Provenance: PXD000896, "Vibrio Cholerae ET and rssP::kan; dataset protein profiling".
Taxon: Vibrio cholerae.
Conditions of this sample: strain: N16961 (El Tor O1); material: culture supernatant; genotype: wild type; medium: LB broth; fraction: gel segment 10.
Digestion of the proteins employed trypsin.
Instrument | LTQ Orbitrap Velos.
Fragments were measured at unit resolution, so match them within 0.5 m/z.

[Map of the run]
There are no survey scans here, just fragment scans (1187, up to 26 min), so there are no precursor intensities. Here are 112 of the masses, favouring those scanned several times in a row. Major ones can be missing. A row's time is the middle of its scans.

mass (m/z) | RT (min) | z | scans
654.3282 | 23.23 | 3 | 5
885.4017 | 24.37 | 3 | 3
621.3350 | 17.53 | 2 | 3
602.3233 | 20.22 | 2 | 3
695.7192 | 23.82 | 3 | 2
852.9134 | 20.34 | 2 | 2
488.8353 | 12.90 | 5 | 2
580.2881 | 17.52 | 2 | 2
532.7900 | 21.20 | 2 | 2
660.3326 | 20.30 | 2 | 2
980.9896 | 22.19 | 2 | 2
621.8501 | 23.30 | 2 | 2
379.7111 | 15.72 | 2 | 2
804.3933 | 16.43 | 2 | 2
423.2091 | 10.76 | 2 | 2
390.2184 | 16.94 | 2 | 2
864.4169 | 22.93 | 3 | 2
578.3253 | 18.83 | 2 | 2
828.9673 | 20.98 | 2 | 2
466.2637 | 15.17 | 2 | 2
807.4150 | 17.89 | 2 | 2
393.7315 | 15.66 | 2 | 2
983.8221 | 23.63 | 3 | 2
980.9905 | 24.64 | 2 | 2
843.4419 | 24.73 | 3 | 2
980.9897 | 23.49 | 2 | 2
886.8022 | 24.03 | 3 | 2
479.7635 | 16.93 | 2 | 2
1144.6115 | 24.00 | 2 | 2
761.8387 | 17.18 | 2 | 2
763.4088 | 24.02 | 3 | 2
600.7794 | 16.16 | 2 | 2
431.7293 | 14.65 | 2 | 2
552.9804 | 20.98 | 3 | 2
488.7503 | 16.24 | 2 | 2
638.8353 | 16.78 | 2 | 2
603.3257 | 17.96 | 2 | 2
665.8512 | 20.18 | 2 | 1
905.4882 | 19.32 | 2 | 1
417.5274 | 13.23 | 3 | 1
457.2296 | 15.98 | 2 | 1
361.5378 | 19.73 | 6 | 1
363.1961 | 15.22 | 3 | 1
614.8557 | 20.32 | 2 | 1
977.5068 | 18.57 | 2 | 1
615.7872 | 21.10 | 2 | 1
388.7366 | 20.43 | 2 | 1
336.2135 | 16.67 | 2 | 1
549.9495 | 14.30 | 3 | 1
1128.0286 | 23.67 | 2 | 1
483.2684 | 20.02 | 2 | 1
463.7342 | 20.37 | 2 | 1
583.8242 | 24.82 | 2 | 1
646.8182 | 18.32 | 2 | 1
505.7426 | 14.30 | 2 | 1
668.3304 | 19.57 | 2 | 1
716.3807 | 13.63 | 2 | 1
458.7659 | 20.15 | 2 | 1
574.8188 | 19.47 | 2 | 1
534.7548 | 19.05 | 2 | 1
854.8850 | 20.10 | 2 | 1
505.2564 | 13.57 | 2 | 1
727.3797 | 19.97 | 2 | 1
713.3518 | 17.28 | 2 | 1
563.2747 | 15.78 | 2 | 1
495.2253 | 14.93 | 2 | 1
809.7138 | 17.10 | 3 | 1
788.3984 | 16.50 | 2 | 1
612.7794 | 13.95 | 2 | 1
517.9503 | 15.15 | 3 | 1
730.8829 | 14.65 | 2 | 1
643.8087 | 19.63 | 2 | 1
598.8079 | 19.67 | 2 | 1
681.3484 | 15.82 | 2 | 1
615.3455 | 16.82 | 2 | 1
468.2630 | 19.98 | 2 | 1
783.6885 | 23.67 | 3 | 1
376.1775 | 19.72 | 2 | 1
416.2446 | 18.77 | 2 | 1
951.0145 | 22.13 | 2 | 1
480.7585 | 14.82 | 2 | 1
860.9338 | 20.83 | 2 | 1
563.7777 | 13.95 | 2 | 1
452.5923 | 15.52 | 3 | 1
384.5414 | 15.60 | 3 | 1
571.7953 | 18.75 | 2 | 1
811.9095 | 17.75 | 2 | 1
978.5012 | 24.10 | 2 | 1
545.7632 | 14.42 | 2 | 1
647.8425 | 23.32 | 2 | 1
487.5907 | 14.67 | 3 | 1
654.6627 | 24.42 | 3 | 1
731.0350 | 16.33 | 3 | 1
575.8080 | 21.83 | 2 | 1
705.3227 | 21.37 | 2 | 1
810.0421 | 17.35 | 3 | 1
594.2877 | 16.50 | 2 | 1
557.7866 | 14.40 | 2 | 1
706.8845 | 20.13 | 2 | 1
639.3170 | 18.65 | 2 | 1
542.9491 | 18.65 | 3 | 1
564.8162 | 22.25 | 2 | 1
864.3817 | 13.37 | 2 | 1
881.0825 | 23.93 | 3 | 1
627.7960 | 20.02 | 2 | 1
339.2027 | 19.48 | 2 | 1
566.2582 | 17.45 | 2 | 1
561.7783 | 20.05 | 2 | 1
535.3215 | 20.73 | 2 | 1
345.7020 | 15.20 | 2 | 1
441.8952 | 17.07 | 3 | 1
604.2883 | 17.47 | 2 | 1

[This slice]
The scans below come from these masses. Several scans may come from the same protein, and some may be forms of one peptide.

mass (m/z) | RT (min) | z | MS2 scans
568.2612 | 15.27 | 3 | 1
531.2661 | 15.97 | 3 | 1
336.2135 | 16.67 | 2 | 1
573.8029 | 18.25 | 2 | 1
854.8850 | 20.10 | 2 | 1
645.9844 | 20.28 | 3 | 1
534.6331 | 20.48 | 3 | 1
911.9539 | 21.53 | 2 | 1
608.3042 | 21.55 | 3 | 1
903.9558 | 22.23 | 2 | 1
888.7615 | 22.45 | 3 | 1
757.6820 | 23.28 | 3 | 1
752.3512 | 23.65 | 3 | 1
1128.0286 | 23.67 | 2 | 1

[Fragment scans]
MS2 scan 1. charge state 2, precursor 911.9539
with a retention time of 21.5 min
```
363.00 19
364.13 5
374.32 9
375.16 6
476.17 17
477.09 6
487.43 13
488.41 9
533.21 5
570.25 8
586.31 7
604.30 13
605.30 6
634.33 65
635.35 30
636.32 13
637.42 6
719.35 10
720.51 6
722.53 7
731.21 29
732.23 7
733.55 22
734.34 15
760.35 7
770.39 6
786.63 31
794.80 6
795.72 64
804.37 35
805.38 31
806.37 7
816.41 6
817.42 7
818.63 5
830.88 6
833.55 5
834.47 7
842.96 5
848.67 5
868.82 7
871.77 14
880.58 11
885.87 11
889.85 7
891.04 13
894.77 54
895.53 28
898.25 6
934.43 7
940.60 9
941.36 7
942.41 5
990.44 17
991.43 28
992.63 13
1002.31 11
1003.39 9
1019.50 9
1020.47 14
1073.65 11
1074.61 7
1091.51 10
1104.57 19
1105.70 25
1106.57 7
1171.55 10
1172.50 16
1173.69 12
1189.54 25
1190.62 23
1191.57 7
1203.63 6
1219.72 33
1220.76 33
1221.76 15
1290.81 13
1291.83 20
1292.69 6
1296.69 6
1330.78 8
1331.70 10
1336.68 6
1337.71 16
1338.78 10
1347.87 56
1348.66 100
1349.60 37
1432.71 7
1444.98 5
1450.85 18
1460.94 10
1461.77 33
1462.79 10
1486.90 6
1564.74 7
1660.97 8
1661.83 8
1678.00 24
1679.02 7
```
Suggested sequence: SFQIGADNGEAVM(+15.99)LNIK (0.99)
Peak labels: 374.32 = y_3; 487.43 = y_4; 634.33 = y_5; 733.55 = y_6; 804.37 = y_7; 990.44 = y_9; 1104.57 = y_10; 1219.72 = y_11; 1290.81 = y_12; 1347.87 = y_13; 1460.94 = y_14; 731.21 = y_14++; 794.80 = y_15++; 363.00 = b_3; 476.17 = b_4; 533.21 = b_5; 604.30 = b_6; 719.35 = b_7; 833.55 = b_8; 1019.50 = b_10; 1189.54 = b_12; 1336.68 = b_13; 586.31 = b_6-H2O; 816.41 = b_8-NH3; 1002.31 = b_10-NH3; 1171.55 = b_12-H2O; 1172.50 = b_12-NH3; 1432.71 = b_14-NH3; 991.43 = a_10; 364.13 = b_3 isotope; 477.09 = b_4 isotope; 605.30 = b_6 isotope; 635.35 = y_5 isotope; 720.51 = b_7 isotope; 1003.39 = b_10-NH3 isotope; 1173.69 = b_12-NH3 isotope; 1190.62 = b_12 isotope

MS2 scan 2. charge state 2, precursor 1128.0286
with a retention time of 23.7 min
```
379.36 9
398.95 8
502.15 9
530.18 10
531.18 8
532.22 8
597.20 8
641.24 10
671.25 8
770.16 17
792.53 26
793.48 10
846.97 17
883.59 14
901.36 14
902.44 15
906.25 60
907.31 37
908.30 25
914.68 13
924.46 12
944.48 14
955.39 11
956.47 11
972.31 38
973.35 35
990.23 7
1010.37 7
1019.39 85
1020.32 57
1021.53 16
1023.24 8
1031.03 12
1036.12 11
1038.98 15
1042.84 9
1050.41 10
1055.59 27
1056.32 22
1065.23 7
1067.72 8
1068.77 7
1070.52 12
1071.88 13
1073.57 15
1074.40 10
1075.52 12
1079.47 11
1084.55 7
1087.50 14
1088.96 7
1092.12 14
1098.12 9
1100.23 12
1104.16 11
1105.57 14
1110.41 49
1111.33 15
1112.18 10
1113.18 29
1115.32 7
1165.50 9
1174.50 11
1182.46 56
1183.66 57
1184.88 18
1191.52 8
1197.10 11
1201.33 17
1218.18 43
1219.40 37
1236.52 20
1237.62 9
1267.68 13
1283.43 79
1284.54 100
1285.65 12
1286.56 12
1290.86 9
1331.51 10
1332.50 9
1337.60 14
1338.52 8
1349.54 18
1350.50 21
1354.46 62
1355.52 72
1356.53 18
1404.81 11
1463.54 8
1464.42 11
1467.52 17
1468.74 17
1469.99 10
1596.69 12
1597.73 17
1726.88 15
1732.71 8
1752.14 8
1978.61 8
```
Suggested sequence: EGDDIEELATYINGQTDMIK (0.90)
Peak labels: 792.53 = y_7; 906.25 = y_8; 1019.39 = y_9; 1182.46 = y_10; 1283.43 = y_11; 1354.46 = y_12; 1467.52 = y_13; 1596.69 = y_14; 530.18 = b_5; 901.36 = b_8; 972.31 = b_9; 1236.52 = b_11; 1349.54 = b_12; 1463.54 = b_13; 1165.50 = y_10-NH3; 1337.60 = y_12-NH3; 398.95 = b_4-H2O; 641.24 = b_6-H2O; 770.16 = b_7-H2O; 1331.51 = b_12-H2O; 1732.71 = b_16-NH3; 1978.61 = b_18-NH3; 502.15 = a_5; 793.48 = y_7 isotope; 907.31 = y_8 isotope; 1020.32 = y_9 isotope; 1237.62 = b_11 isotope; 1332.50 = b_12-H2O isotope; 1338.52 = y_12-NH3 isotope

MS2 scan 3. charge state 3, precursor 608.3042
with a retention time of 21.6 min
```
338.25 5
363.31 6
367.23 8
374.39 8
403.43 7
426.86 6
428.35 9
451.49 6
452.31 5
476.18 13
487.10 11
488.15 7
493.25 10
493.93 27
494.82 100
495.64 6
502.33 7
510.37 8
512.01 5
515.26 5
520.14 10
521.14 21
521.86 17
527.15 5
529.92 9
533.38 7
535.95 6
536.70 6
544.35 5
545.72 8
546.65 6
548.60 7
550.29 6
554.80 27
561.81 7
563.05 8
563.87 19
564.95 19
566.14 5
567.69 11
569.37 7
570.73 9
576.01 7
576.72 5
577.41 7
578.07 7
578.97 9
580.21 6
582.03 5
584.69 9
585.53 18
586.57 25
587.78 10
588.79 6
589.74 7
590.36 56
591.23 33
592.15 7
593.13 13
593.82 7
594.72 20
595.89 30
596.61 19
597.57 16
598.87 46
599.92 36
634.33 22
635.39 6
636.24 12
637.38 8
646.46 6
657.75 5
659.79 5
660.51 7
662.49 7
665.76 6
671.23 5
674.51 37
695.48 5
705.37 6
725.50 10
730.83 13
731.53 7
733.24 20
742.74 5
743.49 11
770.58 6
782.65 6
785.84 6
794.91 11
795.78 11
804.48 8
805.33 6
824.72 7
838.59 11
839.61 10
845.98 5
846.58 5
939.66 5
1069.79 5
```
The same neutral mass as scan 1, in a different charge state and at about the same time. The peaks in common include that scan's b_4, y_4, y_5, y_6, y_7, y_14++ and y_15++.
Suggested sequence: SFQIGADNGEAVM(+15.99)LNIK (0.90)
Peak labels: 487.10 = y_4; 634.33 = y_5; 733.24 = y_6; 804.48 = y_7; 674.51 = y_13++; 730.83 = y_14++; 794.91 = y_15++; 476.18 = b_4; 510.37 = b_10++; 725.50 = b_14++; 635.39 = y_5 isotope

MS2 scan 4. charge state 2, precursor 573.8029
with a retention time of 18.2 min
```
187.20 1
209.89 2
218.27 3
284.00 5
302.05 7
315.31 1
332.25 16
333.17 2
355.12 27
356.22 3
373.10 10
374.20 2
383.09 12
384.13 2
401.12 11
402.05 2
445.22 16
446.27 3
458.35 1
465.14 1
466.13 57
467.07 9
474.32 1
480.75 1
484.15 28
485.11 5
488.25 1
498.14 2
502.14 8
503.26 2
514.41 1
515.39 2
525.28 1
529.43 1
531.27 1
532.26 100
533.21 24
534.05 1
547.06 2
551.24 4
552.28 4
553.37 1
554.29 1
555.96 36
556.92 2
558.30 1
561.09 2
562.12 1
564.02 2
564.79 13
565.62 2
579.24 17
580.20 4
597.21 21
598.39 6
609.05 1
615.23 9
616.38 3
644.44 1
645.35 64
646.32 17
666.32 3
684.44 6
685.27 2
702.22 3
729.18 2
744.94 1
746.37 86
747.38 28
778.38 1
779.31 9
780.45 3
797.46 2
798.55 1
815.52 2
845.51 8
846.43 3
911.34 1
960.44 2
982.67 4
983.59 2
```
Suggested sequence: EGDVTISINAK (0.99)
Peak labels: 332.25 = y_3; 445.22 = y_4; 532.26 = y_5; 645.35 = y_6; 746.37 = y_7; 845.51 = y_8; 302.05 = b_3; 401.12 = b_4; 502.14 = b_5; 615.23 = b_6; 702.22 = b_7; 284.00 = b_3-H2O; 383.09 = b_4-H2O; 484.15 = b_5-H2O; 597.21 = b_6-H2O; 797.46 = b_8-H2O; 373.10 = a_4; 564.79 = precursor-H2O++; 402.05 = b_4 isotope; 446.27 = y_4 isotope; 485.11 = b_5-H2O isotope; 503.26 = b_5 isotope; 533.21 = y_5 isotope; 598.39 = b_6-H2O isotope; 616.38 = b_6 isotope; 646.32 = y_6 isotope; 747.38 = y_7 isotope; 798.55 = b_8-H2O isotope; 846.43 = y_8 isotope

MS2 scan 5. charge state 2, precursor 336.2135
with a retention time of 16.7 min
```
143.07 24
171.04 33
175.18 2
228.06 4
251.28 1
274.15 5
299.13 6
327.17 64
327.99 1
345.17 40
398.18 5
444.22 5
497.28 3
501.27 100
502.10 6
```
Suggested sequence: GLGVAVR (0.90)
Peak labels: 274.15 = y_2; 345.17 = y_3; 444.22 = y_4; 501.27 = y_5; 171.04 = b_2; 228.06 = b_3; 398.18 = b_5; 497.28 = b_6; 143.07 = a_2; 299.13 = a_4; 502.10 = y_5 isotope

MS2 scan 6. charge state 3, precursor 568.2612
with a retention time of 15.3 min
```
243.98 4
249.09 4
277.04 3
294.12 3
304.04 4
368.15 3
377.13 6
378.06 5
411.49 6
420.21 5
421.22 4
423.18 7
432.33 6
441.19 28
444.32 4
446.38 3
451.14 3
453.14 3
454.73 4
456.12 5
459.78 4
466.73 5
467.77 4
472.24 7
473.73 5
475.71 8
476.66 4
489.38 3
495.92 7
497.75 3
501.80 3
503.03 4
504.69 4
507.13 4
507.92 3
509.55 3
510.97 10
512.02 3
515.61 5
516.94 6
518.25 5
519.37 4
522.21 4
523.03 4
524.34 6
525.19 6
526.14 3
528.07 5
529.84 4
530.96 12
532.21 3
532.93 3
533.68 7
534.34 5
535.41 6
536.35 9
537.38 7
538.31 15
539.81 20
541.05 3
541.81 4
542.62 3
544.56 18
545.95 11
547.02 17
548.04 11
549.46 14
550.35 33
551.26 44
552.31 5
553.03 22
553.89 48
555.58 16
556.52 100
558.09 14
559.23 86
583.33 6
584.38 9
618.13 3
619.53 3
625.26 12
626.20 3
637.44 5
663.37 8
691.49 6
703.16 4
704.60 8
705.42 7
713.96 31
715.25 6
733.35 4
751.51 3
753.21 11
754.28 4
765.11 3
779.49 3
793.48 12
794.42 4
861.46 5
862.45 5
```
Suggested sequence: YLTSATNAQQSSM(+15.99)ER (0.99)
Peak labels: 451.14 = y_3; 538.31 = y_4; 625.26 = y_5; 753.21 = y_6; 441.19 = y_7++; 584.38 = y_10++; 713.96 = y_13++; 536.35 = b_5; 637.44 = b_6; 539.81 = b_10++; 530.96 = b_10-H2O++; 626.20 = y_5 isotope; 754.28 = y_6 isotope

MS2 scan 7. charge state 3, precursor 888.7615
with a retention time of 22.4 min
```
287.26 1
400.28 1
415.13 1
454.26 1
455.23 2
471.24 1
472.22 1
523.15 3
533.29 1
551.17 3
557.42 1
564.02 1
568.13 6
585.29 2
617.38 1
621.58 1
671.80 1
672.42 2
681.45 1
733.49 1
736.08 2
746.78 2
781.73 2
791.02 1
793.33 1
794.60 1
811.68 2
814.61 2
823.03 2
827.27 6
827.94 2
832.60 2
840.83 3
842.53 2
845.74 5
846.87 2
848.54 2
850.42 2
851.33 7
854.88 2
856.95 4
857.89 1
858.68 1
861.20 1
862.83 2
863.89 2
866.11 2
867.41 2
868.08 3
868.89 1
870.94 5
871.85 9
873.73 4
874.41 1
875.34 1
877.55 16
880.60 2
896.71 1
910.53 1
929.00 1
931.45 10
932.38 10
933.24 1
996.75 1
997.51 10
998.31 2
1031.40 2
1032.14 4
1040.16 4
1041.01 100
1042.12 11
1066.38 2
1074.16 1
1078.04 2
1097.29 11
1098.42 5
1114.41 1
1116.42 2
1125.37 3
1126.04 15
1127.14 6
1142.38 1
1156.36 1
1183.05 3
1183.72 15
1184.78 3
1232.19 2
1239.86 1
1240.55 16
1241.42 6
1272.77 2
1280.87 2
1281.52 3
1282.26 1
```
Suggested sequence: NANDGISMAQTAEGAMKETTNILQR (0.99)
Peak labels: 931.45 = y_17++; 1041.01 = y_19++; 1097.29 = y_20++; 1126.04 = y_21++; 1183.05 = y_22++; 1240.55 = y_23++; 585.29 = b_6; 823.03 = y_15-H2O++

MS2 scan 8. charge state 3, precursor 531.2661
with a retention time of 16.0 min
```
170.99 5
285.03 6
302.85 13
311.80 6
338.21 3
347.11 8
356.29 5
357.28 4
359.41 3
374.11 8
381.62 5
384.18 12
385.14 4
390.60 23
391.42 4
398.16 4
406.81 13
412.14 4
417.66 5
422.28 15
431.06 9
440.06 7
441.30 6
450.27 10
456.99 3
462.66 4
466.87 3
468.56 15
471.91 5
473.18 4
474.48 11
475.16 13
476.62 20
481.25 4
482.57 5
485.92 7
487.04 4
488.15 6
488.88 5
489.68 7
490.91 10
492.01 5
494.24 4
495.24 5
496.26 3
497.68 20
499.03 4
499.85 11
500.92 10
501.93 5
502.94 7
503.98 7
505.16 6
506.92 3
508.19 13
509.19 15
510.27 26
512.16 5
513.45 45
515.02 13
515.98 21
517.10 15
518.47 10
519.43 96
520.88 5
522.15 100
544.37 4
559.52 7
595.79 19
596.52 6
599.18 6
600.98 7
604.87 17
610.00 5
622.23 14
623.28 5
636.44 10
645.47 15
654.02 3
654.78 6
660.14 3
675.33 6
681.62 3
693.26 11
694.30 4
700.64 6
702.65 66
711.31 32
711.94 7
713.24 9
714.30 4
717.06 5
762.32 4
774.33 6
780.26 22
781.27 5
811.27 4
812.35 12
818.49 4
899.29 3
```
Suggested sequence: AVNVNTNVSAM(+15.99)TAQR (0.99)
Peak labels: 374.11 = y_3; 475.16 = y_4; 622.23 = y_5; 693.26 = y_6; 780.26 = y_7; 390.60 = y_7++; 497.68 = y_9++; 604.87 = y_11++; 711.31 = y_13++; 170.99 = b_2; 285.03 = b_3; 384.18 = b_4; 599.18 = b_6; 713.24 = b_7; 812.35 = b_8; 406.81 = b_8++; 899.29 = b_9; 450.27 = b_9++; 595.79 = y_11-H2O++; 476.62 = b_10-H2O++; 636.44 = b_13-H2O++; 645.47 = b_13++ or y_12-H2O++; 385.14 = b_4 isotope; 623.28 = y_5 isotope; 694.30 = y_6 isotope; 714.30 = b_7 isotope; 781.27 = y_7 isotope

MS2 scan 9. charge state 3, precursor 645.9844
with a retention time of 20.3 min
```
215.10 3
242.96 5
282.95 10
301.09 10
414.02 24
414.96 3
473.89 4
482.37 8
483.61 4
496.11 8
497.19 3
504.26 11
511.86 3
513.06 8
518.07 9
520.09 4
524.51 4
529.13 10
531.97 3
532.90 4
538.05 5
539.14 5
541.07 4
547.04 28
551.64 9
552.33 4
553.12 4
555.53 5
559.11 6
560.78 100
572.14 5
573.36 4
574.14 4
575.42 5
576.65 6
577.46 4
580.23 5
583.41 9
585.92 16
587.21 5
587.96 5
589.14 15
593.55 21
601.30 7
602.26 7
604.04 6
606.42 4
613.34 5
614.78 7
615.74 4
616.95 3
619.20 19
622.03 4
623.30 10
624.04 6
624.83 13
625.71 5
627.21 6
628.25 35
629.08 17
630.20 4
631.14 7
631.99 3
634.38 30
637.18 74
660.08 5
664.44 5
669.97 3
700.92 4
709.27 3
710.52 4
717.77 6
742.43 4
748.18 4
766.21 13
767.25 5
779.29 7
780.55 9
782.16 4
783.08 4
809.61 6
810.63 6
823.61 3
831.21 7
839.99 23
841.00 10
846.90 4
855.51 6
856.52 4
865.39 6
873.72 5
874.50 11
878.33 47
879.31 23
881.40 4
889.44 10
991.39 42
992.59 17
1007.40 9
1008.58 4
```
Suggested sequence: ASVDEEGKLQLFTDNNR (0.99)
Peak labels: 518.07 = y_4; 619.20 = y_5; 766.21 = y_6; 1007.40 = y_8; 504.26 = y_8++; 560.78 = y_9++; 624.83 = y_10++; 839.99 = y_14++; 889.44 = y_15++; 593.55 = y_15+++; 631.14 = b_6; 529.13 = b_10++; 585.92 = b_11++; 631.99 = b_6 isotope; 1008.58 = y_8 isotope

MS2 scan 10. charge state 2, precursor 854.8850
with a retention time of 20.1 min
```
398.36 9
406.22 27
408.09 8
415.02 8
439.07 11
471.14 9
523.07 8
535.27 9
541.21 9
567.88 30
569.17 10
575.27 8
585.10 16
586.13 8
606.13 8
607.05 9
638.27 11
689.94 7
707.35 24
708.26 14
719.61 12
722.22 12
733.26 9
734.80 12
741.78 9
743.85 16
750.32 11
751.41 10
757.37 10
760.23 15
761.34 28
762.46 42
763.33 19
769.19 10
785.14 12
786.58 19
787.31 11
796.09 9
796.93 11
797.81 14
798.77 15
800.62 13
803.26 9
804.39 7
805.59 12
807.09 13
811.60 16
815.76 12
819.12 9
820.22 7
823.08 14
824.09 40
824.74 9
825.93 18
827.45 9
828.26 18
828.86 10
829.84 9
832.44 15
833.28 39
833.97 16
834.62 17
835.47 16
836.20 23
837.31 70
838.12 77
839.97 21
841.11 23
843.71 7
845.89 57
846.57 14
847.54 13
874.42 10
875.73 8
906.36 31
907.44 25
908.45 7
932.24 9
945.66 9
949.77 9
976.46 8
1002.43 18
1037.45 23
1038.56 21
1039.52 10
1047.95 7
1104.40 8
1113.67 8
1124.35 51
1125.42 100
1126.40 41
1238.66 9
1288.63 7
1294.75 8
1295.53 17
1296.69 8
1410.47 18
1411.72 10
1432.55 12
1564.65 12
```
Suggested sequence: NANDGISMAQTAEGAMK (0.99)
Peak labels: 406.22 = y_4; 535.27 = y_5; 606.13 = y_6; 707.35 = y_7; 906.36 = y_9; 1037.45 = y_10; 1124.35 = y_11; 762.46 = y_15++; 797.81 = y_16++; 415.02 = b_4; 585.10 = b_6; 803.26 = b_8; 874.42 = b_9; 1002.43 = b_10; 845.89 = precursor-H2O++; 586.13 = b_6 isotope; 708.26 = y_7 isotope

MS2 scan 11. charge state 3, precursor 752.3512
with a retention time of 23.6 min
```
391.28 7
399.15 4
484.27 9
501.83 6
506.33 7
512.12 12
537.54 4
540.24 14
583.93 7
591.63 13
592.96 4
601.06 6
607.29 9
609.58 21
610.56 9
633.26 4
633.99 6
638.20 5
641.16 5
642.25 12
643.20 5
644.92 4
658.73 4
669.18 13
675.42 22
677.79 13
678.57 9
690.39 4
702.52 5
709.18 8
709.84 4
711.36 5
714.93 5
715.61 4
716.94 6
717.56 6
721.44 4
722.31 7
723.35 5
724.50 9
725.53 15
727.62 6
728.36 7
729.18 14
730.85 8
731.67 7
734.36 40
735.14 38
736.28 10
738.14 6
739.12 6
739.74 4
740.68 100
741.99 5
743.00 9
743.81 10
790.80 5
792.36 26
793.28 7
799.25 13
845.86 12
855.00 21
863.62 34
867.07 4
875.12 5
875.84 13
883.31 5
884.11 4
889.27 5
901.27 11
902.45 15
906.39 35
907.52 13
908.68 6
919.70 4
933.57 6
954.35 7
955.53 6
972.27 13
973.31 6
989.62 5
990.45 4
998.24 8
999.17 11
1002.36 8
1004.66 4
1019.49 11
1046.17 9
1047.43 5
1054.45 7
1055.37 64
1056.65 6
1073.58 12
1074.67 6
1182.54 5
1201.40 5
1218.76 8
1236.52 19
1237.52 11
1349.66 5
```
Same neutral mass as scan 2, at another charge and at about the same time. The peaks in common include that scan's b_8, b_9, b_11, b_12, y_7, y_8, y_9 and y_10.
Suggested sequence: EGDDIEELATYINGQTDMIK (0.99)
Peak labels: 391.28 = y_3; 506.33 = y_4; 607.29 = y_5; 792.36 = y_7; 906.39 = y_8; 1019.49 = y_9; 1182.54 = y_10; 591.63 = y_10++; 642.25 = y_11++; 677.79 = y_12++; 734.36 = y_13++; 799.25 = y_14++; 863.62 = y_15++; 901.27 = b_8; 972.27 = b_9; 1236.52 = b_11; 1349.66 = b_12; 675.42 = b_12++; 875.84 = b_16++; 725.53 = y_13-H2O++; 512.12 = b_5-H2O; 641.16 = b_6-H2O; 883.31 = b_8-H2O; 954.35 = b_9-H2O; 1046.17 = b_19-H2O++; 1055.37 = b_19++ or b_10-H2O; 793.28 = y_7 isotope; 907.52 = y_8 isotope; 955.53 = b_9-H2O isotope; 973.31 = b_9 isotope; 1237.52 = b_11 isotope

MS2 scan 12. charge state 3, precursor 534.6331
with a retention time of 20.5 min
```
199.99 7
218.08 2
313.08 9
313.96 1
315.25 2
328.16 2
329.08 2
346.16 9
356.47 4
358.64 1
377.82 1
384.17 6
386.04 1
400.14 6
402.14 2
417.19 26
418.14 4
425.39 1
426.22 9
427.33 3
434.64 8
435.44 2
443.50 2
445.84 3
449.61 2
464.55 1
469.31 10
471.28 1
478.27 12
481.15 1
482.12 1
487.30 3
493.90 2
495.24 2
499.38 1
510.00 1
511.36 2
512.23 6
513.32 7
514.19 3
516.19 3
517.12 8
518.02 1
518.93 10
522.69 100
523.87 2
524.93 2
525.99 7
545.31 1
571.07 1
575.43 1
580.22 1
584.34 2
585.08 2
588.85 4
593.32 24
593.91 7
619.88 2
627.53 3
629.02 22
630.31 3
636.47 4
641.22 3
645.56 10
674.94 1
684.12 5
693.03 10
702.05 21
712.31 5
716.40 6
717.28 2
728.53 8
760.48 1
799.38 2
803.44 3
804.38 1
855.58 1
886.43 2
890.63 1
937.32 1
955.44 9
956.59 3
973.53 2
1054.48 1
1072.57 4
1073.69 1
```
Suggested sequence: AQILSQASSSVLAQAK (0.99)
Peak labels: 218.08 = y_2; 346.16 = y_3; 417.19 = y_4; 315.25 = y_6++; 716.40 = y_7; 803.44 = y_8; 402.14 = y_8++; 445.84 = y_9++; 588.85 = y_12++; 645.56 = y_13++; 702.05 = y_14++; 313.08 = b_3; 426.22 = b_4; 641.22 = b_6; 712.31 = b_7; 973.53 = b_10; 487.30 = b_10++; 1072.57 = b_11; 593.32 = b_12++; 629.02 = b_13++; 728.53 = b_15++; 328.16 = y_3-H2O; 512.23 = y_5-H2O; 495.24 = b_5-H2O; 434.64 = b_9-H2O++; 955.44 = b_10-H2O; 478.27 = b_10-H2O++; 584.34 = b_12-H2O++; 693.03 = b_14++ or y_14-H2O++; 418.14 = y_4 isotope; 427.33 = b_4 isotope; 717.28 = y_7 isotope; 804.38 = y_8 isotope; 956.59 = b_10-H2O isotope; 1073.69 = b_11 isotope

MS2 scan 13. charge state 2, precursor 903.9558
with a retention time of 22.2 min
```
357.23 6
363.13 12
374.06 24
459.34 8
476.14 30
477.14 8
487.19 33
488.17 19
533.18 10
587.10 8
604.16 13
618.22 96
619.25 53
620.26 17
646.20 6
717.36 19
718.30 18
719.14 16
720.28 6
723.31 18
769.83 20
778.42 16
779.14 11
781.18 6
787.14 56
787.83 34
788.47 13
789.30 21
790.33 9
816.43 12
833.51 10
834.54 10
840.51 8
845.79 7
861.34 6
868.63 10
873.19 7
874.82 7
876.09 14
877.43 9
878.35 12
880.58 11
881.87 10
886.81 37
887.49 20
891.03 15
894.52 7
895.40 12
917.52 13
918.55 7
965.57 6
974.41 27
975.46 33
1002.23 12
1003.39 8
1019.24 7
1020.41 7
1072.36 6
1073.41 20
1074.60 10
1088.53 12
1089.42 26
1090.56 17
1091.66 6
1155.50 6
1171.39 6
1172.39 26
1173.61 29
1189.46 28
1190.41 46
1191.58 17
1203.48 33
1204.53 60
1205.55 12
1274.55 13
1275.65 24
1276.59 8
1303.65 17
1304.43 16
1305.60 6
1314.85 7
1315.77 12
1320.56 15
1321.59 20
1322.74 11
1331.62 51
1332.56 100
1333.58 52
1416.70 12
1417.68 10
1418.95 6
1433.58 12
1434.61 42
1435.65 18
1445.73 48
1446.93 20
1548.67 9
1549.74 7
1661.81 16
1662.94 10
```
Compared with scan 3, this peptide measures about 15.99 Da lighter. The peaks in common include scan 3's b_4 and y_4. Shifted by that mass, divided by the ion's charge: that scan's y_5 to 618.22, y_6 to 717.36, y_7 to 788.47, y_15++ to 787.14.
Suggested sequence: SFQIGADNGEAVMLNIK (0.99)
Peak labels: 374.06 = y_3; 487.19 = y_4; 618.22 = y_5; 717.36 = y_6; 788.47 = y_7; 917.52 = y_8; 459.34 = y_8++; 974.41 = y_9; 1088.53 = y_10; 1203.48 = y_11; 1274.55 = y_12; 1331.62 = y_13; 787.14 = y_15++; 363.13 = b_3; 476.14 = b_4; 533.18 = b_5; 604.16 = b_6; 1019.24 = b_10; 1189.46 = b_12; 1320.56 = b_13; 1433.58 = b_14; 357.23 = y_3-NH3; 587.10 = b_6-NH3; 873.19 = b_9-NH3; 1002.23 = b_10-NH3; 1072.36 = b_11-H2O; 1073.41 = b_11-NH3; 1171.39 = b_12-H2O; 1172.39 = b_12-NH3; 477.14 = b_4 isotope; 918.55 = y_8 isotope; 1003.39 = b_10-NH3 isotope; 1074.60 = b_11-NH3 isotope

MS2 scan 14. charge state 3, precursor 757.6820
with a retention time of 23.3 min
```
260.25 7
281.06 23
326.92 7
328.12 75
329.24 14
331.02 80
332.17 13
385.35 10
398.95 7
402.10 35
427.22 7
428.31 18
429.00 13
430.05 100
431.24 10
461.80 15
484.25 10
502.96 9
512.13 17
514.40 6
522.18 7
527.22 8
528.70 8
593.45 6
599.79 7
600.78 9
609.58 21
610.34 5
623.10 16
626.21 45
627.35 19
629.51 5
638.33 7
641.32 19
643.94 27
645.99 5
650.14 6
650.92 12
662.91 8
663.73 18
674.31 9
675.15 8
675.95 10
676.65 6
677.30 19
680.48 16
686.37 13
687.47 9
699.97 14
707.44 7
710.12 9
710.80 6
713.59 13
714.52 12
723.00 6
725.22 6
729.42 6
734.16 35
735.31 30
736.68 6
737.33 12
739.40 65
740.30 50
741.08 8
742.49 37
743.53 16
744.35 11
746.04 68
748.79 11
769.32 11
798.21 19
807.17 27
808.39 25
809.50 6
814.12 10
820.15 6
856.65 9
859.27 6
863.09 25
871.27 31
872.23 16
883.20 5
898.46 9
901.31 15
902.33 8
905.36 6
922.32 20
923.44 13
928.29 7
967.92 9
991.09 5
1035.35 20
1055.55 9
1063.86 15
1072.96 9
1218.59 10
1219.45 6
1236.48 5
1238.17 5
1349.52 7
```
Relative to scan 2, the neutral mass is about 15.98 Da heavier. The peaks in common include scan 2's b_8, b_11 and b_12. Moved by the same mass: scan 2's y_8 to 922.32, y_9 to 1035.35.
Suggested sequence: EGDDIEELATYINGQTDM(+15.99)IK (0.99)
Peak labels: 260.25 = y_2; 522.18 = y_4; 623.10 = y_5; 922.32 = y_8; 461.80 = y_8++; 1035.35 = y_9; 599.79 = y_10++; 650.14 = y_11++; 742.49 = y_13++; 807.17 = y_14++; 871.27 = y_15++; 901.31 = b_8; 1236.48 = b_11; 1349.52 = b_12; 905.36 = y_8-NH3; 398.95 = b_4-H2O; 512.13 = b_5-H2O; 883.20 = b_8-H2O; 902.33 = b_8 isotope; 923.44 = y_8 isotope

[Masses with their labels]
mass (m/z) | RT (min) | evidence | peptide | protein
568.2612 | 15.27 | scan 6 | YLTSATNAQQSSM(+15.99)ER | flaC
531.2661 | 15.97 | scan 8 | AVNVNTNVSAM(+15.99)TAQR | flaC
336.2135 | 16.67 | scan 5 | GLGVAVR | flaC
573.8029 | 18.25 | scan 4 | EGDVTISINAK | flaC
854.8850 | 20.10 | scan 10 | NANDGISMAQTAEGAMK | flaC
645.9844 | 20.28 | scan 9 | ASVDEEGKLQLFTDNNR | flaC
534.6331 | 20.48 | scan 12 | AQILSQASSSVLAQAK | flaC
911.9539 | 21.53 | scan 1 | SFQIGADNGEAVM(+15.99)LNIK | flaC
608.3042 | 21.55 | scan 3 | SFQIGADNGEAVM(+15.99)LNIK | flaC
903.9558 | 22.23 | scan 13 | SFQIGADNGEAVMLNIK | flaC
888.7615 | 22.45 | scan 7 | NANDGISMAQTAEGAMKETTNILQR | flaC
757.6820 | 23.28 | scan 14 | EGDDIEELATYINGQTDM(+15.99)IK | flaC
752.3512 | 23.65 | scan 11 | EGDDIEELATYINGQTDMIK | flaC
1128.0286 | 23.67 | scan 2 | EGDDIEELATYINGQTDMIK | flaC

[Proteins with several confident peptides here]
- Scans 1, 2, 3, 4, 5, 6, 7, 8, 9, 10, 11, 12, 13 and 14: 10 peptides of Flagellin C (flaC, P0C6C5). These scans cover residues 2-31, 60-91, 146-162, 204-251 and 351-366 of its 377 residues.